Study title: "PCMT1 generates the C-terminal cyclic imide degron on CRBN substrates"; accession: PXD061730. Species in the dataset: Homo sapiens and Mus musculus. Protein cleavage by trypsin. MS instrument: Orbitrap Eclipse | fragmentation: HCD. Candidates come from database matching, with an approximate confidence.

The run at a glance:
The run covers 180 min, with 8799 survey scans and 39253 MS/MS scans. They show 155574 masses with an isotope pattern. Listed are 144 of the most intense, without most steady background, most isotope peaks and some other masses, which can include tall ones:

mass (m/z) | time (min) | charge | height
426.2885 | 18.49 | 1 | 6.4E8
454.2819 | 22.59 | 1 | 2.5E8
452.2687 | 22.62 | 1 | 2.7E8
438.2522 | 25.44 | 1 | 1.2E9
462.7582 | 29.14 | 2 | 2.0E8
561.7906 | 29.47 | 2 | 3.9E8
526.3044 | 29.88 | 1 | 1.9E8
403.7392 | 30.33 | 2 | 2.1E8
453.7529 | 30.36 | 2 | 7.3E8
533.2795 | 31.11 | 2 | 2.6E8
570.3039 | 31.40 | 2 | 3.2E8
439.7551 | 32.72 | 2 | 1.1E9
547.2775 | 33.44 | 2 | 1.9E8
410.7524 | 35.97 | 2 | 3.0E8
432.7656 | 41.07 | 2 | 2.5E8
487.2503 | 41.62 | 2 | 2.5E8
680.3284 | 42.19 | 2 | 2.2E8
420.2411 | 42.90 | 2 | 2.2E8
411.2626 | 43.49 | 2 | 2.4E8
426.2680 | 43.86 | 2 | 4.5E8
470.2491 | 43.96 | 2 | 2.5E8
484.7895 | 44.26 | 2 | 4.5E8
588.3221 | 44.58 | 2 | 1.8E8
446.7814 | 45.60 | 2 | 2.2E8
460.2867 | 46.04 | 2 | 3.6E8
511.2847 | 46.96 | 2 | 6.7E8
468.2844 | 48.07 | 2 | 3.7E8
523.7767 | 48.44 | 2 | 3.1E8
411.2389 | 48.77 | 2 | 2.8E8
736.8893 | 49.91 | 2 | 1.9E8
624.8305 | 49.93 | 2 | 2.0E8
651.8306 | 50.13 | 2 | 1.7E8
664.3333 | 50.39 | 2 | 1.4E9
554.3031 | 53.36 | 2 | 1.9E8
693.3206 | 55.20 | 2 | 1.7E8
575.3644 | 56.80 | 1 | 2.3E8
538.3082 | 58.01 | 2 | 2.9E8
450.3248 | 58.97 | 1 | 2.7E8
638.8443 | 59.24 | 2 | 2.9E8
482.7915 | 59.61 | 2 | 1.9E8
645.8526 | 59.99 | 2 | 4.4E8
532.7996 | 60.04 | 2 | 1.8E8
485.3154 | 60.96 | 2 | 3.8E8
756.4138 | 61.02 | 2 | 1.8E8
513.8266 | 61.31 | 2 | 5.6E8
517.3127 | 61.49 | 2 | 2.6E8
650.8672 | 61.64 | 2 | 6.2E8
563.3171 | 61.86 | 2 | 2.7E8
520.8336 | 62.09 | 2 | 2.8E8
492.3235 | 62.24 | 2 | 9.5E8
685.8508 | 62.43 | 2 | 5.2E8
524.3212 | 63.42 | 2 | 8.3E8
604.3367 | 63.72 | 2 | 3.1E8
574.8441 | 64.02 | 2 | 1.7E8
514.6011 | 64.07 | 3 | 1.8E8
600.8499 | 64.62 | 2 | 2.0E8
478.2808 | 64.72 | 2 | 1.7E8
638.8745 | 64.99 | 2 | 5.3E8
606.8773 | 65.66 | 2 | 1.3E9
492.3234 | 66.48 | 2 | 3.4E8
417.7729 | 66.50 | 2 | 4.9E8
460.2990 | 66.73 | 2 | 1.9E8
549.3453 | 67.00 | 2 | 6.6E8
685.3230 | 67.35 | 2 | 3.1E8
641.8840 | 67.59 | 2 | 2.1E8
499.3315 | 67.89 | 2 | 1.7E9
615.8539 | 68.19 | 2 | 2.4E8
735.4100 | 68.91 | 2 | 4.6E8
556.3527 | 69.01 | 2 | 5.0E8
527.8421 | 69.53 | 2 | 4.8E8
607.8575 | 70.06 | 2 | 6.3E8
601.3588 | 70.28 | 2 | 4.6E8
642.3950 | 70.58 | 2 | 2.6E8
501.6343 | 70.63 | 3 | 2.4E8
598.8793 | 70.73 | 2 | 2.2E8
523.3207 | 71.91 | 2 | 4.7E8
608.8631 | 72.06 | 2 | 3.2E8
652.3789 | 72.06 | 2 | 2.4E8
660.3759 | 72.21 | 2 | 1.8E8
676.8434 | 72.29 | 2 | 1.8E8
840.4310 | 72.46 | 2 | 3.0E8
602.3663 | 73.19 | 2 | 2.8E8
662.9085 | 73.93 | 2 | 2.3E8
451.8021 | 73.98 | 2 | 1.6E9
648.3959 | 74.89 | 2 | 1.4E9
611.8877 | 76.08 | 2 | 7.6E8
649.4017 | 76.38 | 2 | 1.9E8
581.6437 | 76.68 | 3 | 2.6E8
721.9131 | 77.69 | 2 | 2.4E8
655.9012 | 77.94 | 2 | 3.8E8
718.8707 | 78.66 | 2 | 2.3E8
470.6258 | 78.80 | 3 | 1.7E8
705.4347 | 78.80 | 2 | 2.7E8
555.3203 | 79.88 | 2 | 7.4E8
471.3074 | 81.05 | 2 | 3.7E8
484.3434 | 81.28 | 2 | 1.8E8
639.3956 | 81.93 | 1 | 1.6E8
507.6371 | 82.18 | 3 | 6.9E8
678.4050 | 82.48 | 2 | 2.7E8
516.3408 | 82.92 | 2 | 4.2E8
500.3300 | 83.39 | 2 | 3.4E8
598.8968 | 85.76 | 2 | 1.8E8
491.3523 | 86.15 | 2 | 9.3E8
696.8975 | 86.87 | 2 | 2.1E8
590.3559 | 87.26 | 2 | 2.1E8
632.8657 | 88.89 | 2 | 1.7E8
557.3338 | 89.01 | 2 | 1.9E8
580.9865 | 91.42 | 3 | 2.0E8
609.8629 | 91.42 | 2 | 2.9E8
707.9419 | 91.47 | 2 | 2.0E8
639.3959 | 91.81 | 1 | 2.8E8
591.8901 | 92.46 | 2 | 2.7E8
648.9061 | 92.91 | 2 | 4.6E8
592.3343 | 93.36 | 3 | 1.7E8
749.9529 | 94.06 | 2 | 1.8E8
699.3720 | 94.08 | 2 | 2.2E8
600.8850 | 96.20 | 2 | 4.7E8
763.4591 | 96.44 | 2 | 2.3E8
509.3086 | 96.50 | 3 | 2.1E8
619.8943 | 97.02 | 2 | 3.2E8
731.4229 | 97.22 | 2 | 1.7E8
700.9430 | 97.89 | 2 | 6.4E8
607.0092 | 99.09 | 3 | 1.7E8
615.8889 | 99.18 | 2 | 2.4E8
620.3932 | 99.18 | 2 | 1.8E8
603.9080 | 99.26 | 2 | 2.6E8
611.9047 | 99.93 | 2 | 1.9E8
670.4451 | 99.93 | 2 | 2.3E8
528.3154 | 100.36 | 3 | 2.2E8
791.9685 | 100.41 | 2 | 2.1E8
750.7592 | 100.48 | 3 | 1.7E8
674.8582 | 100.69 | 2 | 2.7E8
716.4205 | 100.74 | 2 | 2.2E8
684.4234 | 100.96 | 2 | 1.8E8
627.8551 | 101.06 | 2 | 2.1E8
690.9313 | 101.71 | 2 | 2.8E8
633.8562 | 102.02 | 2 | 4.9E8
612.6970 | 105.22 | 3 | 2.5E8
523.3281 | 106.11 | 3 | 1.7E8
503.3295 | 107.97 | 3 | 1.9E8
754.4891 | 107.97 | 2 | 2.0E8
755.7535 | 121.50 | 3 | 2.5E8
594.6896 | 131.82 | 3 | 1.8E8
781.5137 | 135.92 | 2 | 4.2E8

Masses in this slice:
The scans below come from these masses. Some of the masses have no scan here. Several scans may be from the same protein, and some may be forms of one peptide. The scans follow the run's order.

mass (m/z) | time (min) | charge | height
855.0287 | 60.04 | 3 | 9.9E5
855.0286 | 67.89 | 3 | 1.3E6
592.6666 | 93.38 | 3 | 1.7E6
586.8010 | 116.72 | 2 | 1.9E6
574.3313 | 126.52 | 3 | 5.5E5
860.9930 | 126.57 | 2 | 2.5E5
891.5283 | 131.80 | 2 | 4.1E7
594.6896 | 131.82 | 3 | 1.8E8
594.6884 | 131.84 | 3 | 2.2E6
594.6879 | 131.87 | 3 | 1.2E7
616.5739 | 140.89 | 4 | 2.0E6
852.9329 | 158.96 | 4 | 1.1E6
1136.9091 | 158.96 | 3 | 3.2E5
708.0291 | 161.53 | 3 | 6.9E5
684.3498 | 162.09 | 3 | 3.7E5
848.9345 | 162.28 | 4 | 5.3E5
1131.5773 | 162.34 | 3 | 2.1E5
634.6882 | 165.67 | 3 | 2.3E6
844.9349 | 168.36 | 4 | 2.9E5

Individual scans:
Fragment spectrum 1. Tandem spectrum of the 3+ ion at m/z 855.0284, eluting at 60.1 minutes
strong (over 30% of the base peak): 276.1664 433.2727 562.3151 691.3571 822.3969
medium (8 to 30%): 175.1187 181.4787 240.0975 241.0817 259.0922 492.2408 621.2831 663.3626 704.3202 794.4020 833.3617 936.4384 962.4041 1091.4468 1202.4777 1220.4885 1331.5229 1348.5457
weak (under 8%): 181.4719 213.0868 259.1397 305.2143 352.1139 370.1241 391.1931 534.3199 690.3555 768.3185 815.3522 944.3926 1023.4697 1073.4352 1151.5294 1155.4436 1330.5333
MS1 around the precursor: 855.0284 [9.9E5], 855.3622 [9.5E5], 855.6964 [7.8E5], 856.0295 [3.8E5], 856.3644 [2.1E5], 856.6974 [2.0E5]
Interpreted peaks: {"y1": 175.1187, "EE-H2O internal": 241.0817, "EE internal": 259.0922, "y2-NH3": 259.1397, "y2": 276.1664, "cleaved tag": 305.2143, "y3": 391.1931, "b1": 433.2727, "y4": 492.2408, "a2": 534.3199, "b2": 562.3151, "y5": 621.2831, "a3": 663.3626, "b3": 691.3571, "y6-CH4SO": 704.3202, "y6": 768.3185, "a4": 794.4020, "b4": 822.3969, "y7-CH4SO": 833.3617, "b5": 936.4384, "y8-CH4SO": 962.4041, "b6": 1023.4697, "y9-CH4SO": 1091.4468, "b7": 1151.5294, "y9": 1155.4436, "y10-CH4SO": 1220.4885, "y11-CH4SO": 1348.5457}
Putative peptide: [TMTpro]-QEEMNSQQEEEEM[Oxidation]ETDTR (very high, 99%)
Source protein: Splicing factor 3B subunit 2 (Sf3b2, Q3UJB0)

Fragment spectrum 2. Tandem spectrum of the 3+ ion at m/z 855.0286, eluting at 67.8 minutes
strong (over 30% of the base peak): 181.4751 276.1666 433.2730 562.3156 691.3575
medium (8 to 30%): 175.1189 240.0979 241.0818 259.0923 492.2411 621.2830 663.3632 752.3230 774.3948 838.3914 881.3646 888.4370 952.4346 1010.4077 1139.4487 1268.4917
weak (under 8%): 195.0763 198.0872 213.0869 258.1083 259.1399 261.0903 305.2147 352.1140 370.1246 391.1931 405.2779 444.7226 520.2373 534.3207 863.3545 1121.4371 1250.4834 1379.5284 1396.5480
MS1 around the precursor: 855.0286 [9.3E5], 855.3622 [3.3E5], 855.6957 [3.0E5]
Same precursor as scan 1, but 8 min later. A modification may sit on another residue here, which would move the fragments between the two sites. The peaks in common include scan 1's b1, b2, b3, y1, y2, y3, y4 and y5.
Interpreted peaks: {"y1": 175.1189, "QE-H2O internal": 240.0979, "EE-H2O internal": 241.0818, "QE internal": 258.1083, "EE internal": 259.0923, "y2-NH3": 259.1399, "EM internal": 261.0903, "y2": 276.1666, "cleaved tag": 305.2147, "y3": 391.1931, "a1": 405.2779, "b1": 433.2730, "y4": 492.2411, "a2": 534.3207, "b2": 562.3156, "y5": 621.2830, "a3": 663.3632, "b3": 691.3575, "y6": 752.3230, "b4-CH4SO": 774.3948, "b4": 838.3914, "y7": 881.3646, "b5-CH4SO": 888.4370, "b5": 952.4346, "y8": 1010.4077, "y9-H2O": 1121.4371, "y9": 1139.4487, "y10-H2O": 1250.4834, "y10": 1268.4917, "y11-NH3": 1379.5284, "y11": 1396.5480}
Putative peptide: [TMTpro]-QEEM[Oxidation]NSQQEEEEMETDTR (very high, 99%)
Source protein: Splicing factor 3B subunit 2 (Sf3b2, Q3UJB0)

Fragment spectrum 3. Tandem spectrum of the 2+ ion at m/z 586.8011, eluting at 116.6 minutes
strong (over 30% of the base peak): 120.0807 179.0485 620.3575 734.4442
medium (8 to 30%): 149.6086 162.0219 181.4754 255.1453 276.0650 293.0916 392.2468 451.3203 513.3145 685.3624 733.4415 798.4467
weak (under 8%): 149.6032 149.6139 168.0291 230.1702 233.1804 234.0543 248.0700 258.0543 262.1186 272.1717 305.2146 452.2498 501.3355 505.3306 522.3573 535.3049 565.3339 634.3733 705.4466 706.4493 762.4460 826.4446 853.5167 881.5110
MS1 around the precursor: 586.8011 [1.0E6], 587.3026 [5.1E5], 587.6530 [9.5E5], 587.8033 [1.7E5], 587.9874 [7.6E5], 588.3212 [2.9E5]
Interpreted peaks: {"immonium F": 120.0807, "y1": 179.0485, "FN internal": 262.1186, "y2-NH3": 276.0650, "y2": 293.0916, "cleaved tag": 305.2146, "b1": 392.2468, "b2": 505.3306, "b3": 620.3575, "a4": 705.4466, "b4": 733.4415}
Putative peptide: [TMTpro]-SLDLFNC[Carbamidomethyl] (very high, 98%)
Source protein: Acidic leucine-rich nuclear phosphoprotein 32 family member A (Anp32a, O35381) (or a close relative)
Further peaks fit a co-eluting peptide: [TMTpro]-M[Oxidation]LFNHIGDGALPR [z=3] - y2 272.1717, y5 513.3145, b2 565.3339, y7 685.3624, y8 798.4467, b4 826.4446

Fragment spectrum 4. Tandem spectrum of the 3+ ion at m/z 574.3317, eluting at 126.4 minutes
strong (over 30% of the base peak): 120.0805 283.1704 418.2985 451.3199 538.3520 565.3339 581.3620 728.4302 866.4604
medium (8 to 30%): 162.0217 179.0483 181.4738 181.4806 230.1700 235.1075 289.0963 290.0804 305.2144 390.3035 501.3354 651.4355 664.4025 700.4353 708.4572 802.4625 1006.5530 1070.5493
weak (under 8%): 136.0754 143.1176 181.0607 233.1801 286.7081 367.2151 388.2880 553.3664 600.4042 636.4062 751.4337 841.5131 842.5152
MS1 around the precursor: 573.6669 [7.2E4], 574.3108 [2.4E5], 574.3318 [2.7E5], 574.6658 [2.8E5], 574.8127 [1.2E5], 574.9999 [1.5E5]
Interpreted peaks: {"immonium F": 120.0805, "cleaved tag": 305.2144, "a1": 390.3035, "b1": 418.2985, "y1": 451.3199, "b2-CH4SO": 501.3354, "y2": 538.3520, "b2": 565.3339, "b3-CH4SO": 600.4042, "a3": 636.4062, "y3": 651.4355, "b3": 664.4025, "y4": 708.4572, "b4": 751.4337, "b5-CH4SO": 802.4625, "b5": 866.4604, "b7-CH4SO": 1006.5530, "b7": 1070.5493}
Putative peptide: [TMTpro]-IM[Oxidation]VSDFGLSK[TMTpro] (very high, 99%)
Source protein: Calcium/calmodulin-dependent protein kinase type 1B (Pnck, Q9QYK9)

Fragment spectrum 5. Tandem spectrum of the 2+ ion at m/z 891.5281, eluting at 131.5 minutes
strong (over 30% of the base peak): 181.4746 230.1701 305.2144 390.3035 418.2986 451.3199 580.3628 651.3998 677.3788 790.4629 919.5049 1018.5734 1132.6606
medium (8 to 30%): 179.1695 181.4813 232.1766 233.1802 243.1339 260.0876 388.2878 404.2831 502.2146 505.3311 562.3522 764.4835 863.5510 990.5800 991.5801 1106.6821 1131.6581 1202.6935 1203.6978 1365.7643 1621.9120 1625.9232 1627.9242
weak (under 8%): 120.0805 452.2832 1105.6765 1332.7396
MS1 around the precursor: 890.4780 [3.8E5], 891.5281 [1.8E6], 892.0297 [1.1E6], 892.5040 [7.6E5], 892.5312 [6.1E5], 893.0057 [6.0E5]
Interpreted peaks: {"LE internal": 243.1339, "SGD internal": 260.0876, "cleaved tag": 305.2144, "a1": 390.3035, "b1": 418.2986, "y1": 451.3199, "b2": 505.3311, "b3": 562.3522, "y2": 580.3628, "y3": 651.3998, "b4": 677.3788, "y4": 764.4835, "b5": 790.4629, "y5": 863.5510, "b6": 919.5049, "a7": 990.5800, "a7 iso1": 991.5801, "b7": 1018.5734, "y7": 1105.6765, "y7 iso1": 1106.6821, "b8": 1131.6581, "b8 iso1": 1132.6606, "b9": 1202.6935, "b9 iso1": 1203.6978}
Putative peptide: [TMTpro]-ISGDLEVLAEK[TMTpro] (very high, 99%)
Source protein: Acidic leucine-rich nuclear phosphoprotein 32 family member A (Anp32a, O35381) (or a close relative)

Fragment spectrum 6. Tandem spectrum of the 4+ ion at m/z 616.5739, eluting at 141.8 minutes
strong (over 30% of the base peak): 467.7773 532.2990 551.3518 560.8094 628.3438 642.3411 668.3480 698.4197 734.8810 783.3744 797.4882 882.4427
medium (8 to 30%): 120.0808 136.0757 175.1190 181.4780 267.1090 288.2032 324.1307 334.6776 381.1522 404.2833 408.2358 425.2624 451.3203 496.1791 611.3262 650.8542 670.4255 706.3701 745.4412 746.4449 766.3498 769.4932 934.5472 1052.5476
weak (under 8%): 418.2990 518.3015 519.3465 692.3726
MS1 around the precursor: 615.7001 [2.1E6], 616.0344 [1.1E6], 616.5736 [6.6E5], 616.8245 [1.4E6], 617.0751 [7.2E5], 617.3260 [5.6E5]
Interpreted peaks: {"immonium F": 120.0808, "immonium Y": 136.0757, "y1": 175.1190, "HE internal": 267.1090, "y2": 288.2032, "HEG internal": 324.1307, "y6^2": 334.6776, "GGEH internal": 381.1522, "b1": 404.2833, "y3-NH3": 408.2358, "y3": 425.2624, "b5^2": 467.7773, "b6^2": 532.2990, "b2": 551.3518, "b7^2": 560.8094, "y5": 611.3262, "b8^2": 642.3411, "y6": 668.3480, "a3": 670.4255, "b3": 698.4197, "b9^2": 706.3701, "b10^2": 734.8810, "y7-NH3": 766.3498, "a4": 769.4932, "y7": 783.3744, "b4": 797.4882, "y8": 882.4427, "b5": 934.5472, "y10": 1052.5476}
Putative peptide: [TMTpro]-VFFVHEGYQGLVDGGEHIR (very high, 99%)
Source protein: ATP-dependent 6-phosphofructokinase, muscle type (Pfkm, P47857)

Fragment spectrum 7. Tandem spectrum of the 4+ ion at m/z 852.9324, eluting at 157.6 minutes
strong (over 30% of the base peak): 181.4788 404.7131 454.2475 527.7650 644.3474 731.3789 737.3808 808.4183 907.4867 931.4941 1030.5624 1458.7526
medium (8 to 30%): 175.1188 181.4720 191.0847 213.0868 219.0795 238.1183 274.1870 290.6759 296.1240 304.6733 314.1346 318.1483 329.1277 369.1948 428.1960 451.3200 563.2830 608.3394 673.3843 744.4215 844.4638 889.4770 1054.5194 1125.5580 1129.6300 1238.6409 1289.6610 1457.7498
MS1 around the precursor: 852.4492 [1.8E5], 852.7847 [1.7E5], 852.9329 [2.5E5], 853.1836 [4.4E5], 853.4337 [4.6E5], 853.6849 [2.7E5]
Interpreted peaks: {"y1": 175.1188, "M[Oxidation]A-CO internal": 191.0847, "PD internal": 213.0868, "M[Oxidation]A internal": 219.0795, "y2": 274.1870, "TPD-H2O internal": 296.1240, "TPD internal": 314.1346, "AVM[Oxidation] internal": 318.1483, "PAC[Carbamidomethyl] internal": 329.1277, "PAC[Carbamidomethyl]V internal": 428.1960, "b3": 608.3394, "y6": 644.3474, "b4-CH4SO": 673.3843, "y7": 731.3789, "b4": 737.3808, "b5-CH4SO": 744.4215, "b5": 808.4183, "y8": 844.4638, "b6-H2O": 889.4770, "b6": 907.4867, "y9": 931.4941, "y10": 1030.5624, "b7": 1054.5194, "b8": 1125.5580, "y11": 1129.6300, "b9": 1238.6409, "y12": 1289.6610, "y14": 1457.7498, "y14 iso1": 1458.7526}
Putative peptide: [TMTpro]-M[Oxidation]GVEAVM[Oxidation]ALLEGTPDTPAC[Carbamidomethyl]VVSLSGNQAVR (very high, 99%)
Source protein: ATP-dependent 6-phosphofructokinase, muscle type (Pfkm, P47857)

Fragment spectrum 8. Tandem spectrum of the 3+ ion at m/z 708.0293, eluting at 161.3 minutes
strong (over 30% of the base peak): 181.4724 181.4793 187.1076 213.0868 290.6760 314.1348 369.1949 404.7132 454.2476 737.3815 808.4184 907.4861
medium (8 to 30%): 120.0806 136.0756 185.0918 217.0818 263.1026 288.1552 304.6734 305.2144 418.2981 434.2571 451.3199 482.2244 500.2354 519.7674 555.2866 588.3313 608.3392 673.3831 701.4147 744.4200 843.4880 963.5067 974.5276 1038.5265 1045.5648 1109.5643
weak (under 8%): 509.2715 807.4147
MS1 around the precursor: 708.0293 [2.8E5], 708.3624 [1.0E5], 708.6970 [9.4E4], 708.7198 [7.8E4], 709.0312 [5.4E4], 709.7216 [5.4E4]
Relative to scan 7, the neutral mass is about 1286.63 Da lighter. Shared peaks include scan 7's b3, b4, b5 and b6.
Interpreted peaks: {"y2": 187.1076, "y3": 288.1552, "cleaved tag": 305.2144, "TPD internal": 314.1348, "y5-H2O": 482.2244, "y5": 500.2354, "b2": 509.2715, "b3": 608.3392, "b4-CH4SO": 673.3831, "b4": 737.3815, "b5-CH4SO": 744.4200, "b5": 808.4184, "b6-CH4SO": 843.4880, "b6": 907.4861, "b7-CH4SO": 974.5276, "b7": 1038.5265, "b8-CH4SO": 1045.5648, "b8": 1109.5643}
Putative peptide: [TMTpro]-M[Oxidation]GVEAVMALLEGTPDTPA (very high, 99%)
Source protein: ATP-dependent 6-phosphofructokinase, muscle type (Pfkm, P47857)

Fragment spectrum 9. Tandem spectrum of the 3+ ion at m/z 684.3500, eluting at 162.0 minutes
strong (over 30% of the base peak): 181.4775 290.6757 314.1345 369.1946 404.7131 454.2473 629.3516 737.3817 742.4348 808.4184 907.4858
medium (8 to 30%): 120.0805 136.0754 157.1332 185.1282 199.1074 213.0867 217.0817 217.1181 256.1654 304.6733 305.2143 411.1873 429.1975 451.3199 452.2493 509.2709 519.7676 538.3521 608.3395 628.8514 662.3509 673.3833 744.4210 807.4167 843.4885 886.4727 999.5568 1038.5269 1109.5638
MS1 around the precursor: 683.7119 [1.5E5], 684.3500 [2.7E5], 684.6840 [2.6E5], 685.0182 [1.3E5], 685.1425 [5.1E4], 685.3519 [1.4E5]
Against scan 8, the neutral mass is about 71.04 Da lighter. Recurring here: that scan's b2, b3, b4, b5, b6, b7 and b8. Moved by the same mass: scan 8's y3 to 217.1181 (y2 here), y5 to 429.1975 (y4 here).
Interpreted peaks: {"y2-H2O": 199.1074, "y2": 217.1181, "cleaved tag": 305.2143, "y3-H2O": 314.1345, "y4-H2O": 411.1873, "y4": 429.1975, "b1": 452.2493, "b2": 509.2709, "b3": 608.3395, "b4-CH4SO": 673.3833, "b4": 737.3817, "b5-CH4SO": 744.4210, "b5": 808.4184, "b6-CH4SO": 843.4885, "b6": 907.4858, "b7": 1038.5269, "b8": 1109.5638}
Putative peptide: [TMTpro]-M[Oxidation]GVEAVMALLEGTPDTP (very high, 99%)
Source protein: ATP-dependent 6-phosphofructokinase, muscle type (Pfkm, P47857)

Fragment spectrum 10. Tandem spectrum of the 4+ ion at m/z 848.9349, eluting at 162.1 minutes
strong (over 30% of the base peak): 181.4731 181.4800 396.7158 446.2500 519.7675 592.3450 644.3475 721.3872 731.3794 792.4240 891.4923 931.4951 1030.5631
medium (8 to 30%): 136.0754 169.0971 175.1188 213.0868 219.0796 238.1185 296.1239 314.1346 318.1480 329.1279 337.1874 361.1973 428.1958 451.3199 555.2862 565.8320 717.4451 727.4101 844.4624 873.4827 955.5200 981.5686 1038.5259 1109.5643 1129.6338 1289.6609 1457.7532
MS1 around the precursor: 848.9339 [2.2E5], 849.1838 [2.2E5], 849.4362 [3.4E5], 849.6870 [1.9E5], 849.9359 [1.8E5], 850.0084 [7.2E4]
Relative to scan 7, this peptide measures about 15.99 Da lighter. The peaks in common include scan 7's y6, y7, y8, y9, y10, y11, y12 and y14. Moved by the same mass: scan 7's b3 to 592.3450, b4 to 721.3872, b5 to 792.4240, b6 to 891.4923, b7 to 1038.5259.
Interpreted peaks: {"PA internal": 169.0971, "y1": 175.1188, "PD internal": 213.0868, "M[Oxidation]A internal": 219.0796, "TPD-H2O internal": 296.1239, "TPD internal": 314.1346, "AVM[Oxidation] internal": 318.1480, "PAC[Carbamidomethyl] internal": 329.1279, "PAC[Carbamidomethyl]V internal": 428.1958, "b3": 592.3450, "y6": 644.3475, "b4": 721.3872, "y7": 731.3794, "b5": 792.4240, "y8": 844.4624, "b6-H2O": 873.4827, "b6": 891.4923, "y9": 931.4951, "y10": 1030.5631, "b7": 1038.5259, "b8": 1109.5643, "y11": 1129.6338, "y12": 1289.6609, "y14": 1457.7532}
Putative peptide: [TMTpro]-MGVEAVM[Oxidation]ALLEGTPDTPAC[Carbamidomethyl]VVSLSGNQAVR (very high, 99%)
Source protein: ATP-dependent 6-phosphofructokinase, muscle type (Pfkm, P47857)

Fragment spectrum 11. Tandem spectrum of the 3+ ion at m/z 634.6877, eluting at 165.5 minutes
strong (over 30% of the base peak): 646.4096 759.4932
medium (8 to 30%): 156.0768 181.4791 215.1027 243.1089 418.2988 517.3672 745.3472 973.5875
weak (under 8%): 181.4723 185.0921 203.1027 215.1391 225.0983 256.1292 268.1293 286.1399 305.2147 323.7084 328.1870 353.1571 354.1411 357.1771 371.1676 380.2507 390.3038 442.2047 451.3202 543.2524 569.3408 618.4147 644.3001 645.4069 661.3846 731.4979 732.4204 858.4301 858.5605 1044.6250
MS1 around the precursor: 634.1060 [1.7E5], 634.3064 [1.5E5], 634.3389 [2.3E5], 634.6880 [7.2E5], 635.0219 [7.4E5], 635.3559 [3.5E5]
Interpreted peaks: {"y1": 156.0768, "TT-H2O internal": 185.0921, "TT internal": 203.1027, "VD internal": 215.1027, "IT internal": 215.1391, "y2-H2O": 225.0983, "y2": 243.1089, "VDA internal": 286.1399, "cleaved tag": 305.2147, "IVD internal": 328.1870, "y3-H2O": 353.1571, "y3-NH3": 354.1411, "y3": 371.1676, "a1": 390.3038, "b1": 418.2988, "y4": 442.2047, "b2": 517.3672, "y5": 543.2524, "a3": 618.4147, "y6": 644.3001, "b3": 646.4096, "a4": 731.4979, "y7": 745.3472, "b4": 759.4932, "y8": 858.4301, "b5": 858.5605, "b6": 973.5875, "b7": 1044.6250}
Putative peptide: [TMTpro]-IVEIVDAITTTAQSH (very high, 99%)
Source protein: ATP-dependent 6-phosphofructokinase, muscle type (Pfkm, P47857)

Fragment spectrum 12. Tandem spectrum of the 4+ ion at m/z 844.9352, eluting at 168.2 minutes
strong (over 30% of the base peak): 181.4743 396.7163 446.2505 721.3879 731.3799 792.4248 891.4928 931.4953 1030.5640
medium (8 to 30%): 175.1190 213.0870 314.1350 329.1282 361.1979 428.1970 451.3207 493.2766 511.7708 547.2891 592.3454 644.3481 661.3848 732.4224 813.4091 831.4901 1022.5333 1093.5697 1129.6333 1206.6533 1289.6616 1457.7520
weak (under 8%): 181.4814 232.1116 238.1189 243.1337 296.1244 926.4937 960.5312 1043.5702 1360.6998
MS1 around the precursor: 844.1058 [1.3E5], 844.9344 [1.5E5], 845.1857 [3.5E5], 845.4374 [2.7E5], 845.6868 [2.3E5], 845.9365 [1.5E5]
Compared with scan 10, this peptide measures about 16.00 Da lighter. Shared peaks include scan 10's y1, y6, y7, y9, y10, y11, y12 and y14. Shifted by that mass: that scan's b7 to 1022.5333, b8 to 1093.5697.
Interpreted peaks: {"y1": 175.1190, "PD internal": 213.0870, "LE internal": 243.1337, "TPD-H2O internal": 296.1244, "TPD internal": 314.1350, "PAC[Carbamidomethyl] internal": 329.1282, "PAC[Carbamidomethyl]V internal": 428.1970, "b2": 493.2766, "b3": 592.3454, "y6": 644.3481, "b4": 721.3879, "y7": 731.3799, "b5": 792.4248, "b6": 891.4928, "y9": 931.4953, "b7": 1022.5333, "y10": 1030.5640, "b8": 1093.5697, "y11": 1129.6333, "b9": 1206.6533, "y12": 1289.6616, "y13": 1360.6998, "y14": 1457.7520}
Putative peptide: [TMTpro]-MGVEAVMALLEGTPDTPAC[Carbamidomethyl]VVSLSGNQAVR (very high, 99%)
Source protein: ATP-dependent 6-phosphofructokinase, muscle type (Pfkm, P47857)

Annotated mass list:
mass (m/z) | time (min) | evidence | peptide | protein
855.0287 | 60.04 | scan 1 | [TMTpro]-QEEMNSQQEEEEM[Oxidation]ETDTR | Sf3b2
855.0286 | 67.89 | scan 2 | [TMTpro]-QEEM[Oxidation]NSQQEEEEMETDTR | Sf3b2
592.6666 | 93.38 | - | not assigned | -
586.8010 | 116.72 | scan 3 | [TMTpro]-SLDLFNC[Carbamidomethyl] | Anp32a (or a close relative)
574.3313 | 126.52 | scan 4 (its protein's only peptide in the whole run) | [TMTpro]-IM[Oxidation]VSDFGLSK[TMTpro] | Pnck (rests on one peptide)
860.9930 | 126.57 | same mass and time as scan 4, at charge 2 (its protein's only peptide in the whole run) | [TMTpro]-IM[Oxidation]VSDFGLSK[TMTpro] | Pnck (rests on one peptide)
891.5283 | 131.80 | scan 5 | [TMTpro]-ISGDLEVLAEK[TMTpro] | Anp32a (or a close relative)
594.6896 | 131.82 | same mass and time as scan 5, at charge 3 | [TMTpro]-ISGDLEVLAEK[TMTpro] | Anp32a (or a close relative)
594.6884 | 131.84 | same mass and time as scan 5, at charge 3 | [TMTpro]-ISGDLEVLAEK[TMTpro] | Anp32a (or a close relative)
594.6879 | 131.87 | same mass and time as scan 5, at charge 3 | [TMTpro]-ISGDLEVLAEK[TMTpro] | Anp32a (or a close relative)
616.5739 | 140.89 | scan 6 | [TMTpro]-VFFVHEGYQGLVDGGEHIR | Pfkm
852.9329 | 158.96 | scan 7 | [TMTpro]-M[Oxidation]GVEAVM[Oxidation]ALLEGTPDTPAC[Carbamidomethyl]VVSLSGNQAVR | Pfkm
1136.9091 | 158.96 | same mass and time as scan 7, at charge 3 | [TMTpro]-M[Oxidation]GVEAVM[Oxidation]ALLEGTPDTPAC[Carbamidomethyl]VVSLSGNQAVR | Pfkm
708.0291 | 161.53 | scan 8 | [TMTpro]-M[Oxidation]GVEAVMALLEGTPDTPA | Pfkm
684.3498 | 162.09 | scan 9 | [TMTpro]-M[Oxidation]GVEAVMALLEGTPDTP | Pfkm
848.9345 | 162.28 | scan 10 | [TMTpro]-MGVEAVM[Oxidation]ALLEGTPDTPAC[Carbamidomethyl]VVSLSGNQAVR | Pfkm
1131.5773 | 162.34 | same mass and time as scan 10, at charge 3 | [TMTpro]-MGVEAVM[Oxidation]ALLEGTPDTPAC[Carbamidomethyl]VVSLSGNQAVR | Pfkm
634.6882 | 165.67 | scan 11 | [TMTpro]-IVEIVDAITTTAQSH | Pfkm
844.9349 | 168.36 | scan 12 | [TMTpro]-MGVEAVMALLEGTPDTPAC[Carbamidomethyl]VVSLSGNQAVR | Pfkm

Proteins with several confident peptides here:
- Scans 3 and 5: 2 peptides of Acidic leucine-rich nuclear phosphoprotein 32 family member A (Anp32a, O35381). These scans cover residues 76-86 and 117-123 of its 247 residues. Each could also come from a close relative.
- Scans 6, 7, 8, 9, 10, 11 and 12: 5 peptides of ATP-dependent 6-phosphofructokinase, muscle type (Pfkm, P47857). These scans cover residues 48-66, 185-199 and 316-345 of its 780 residues.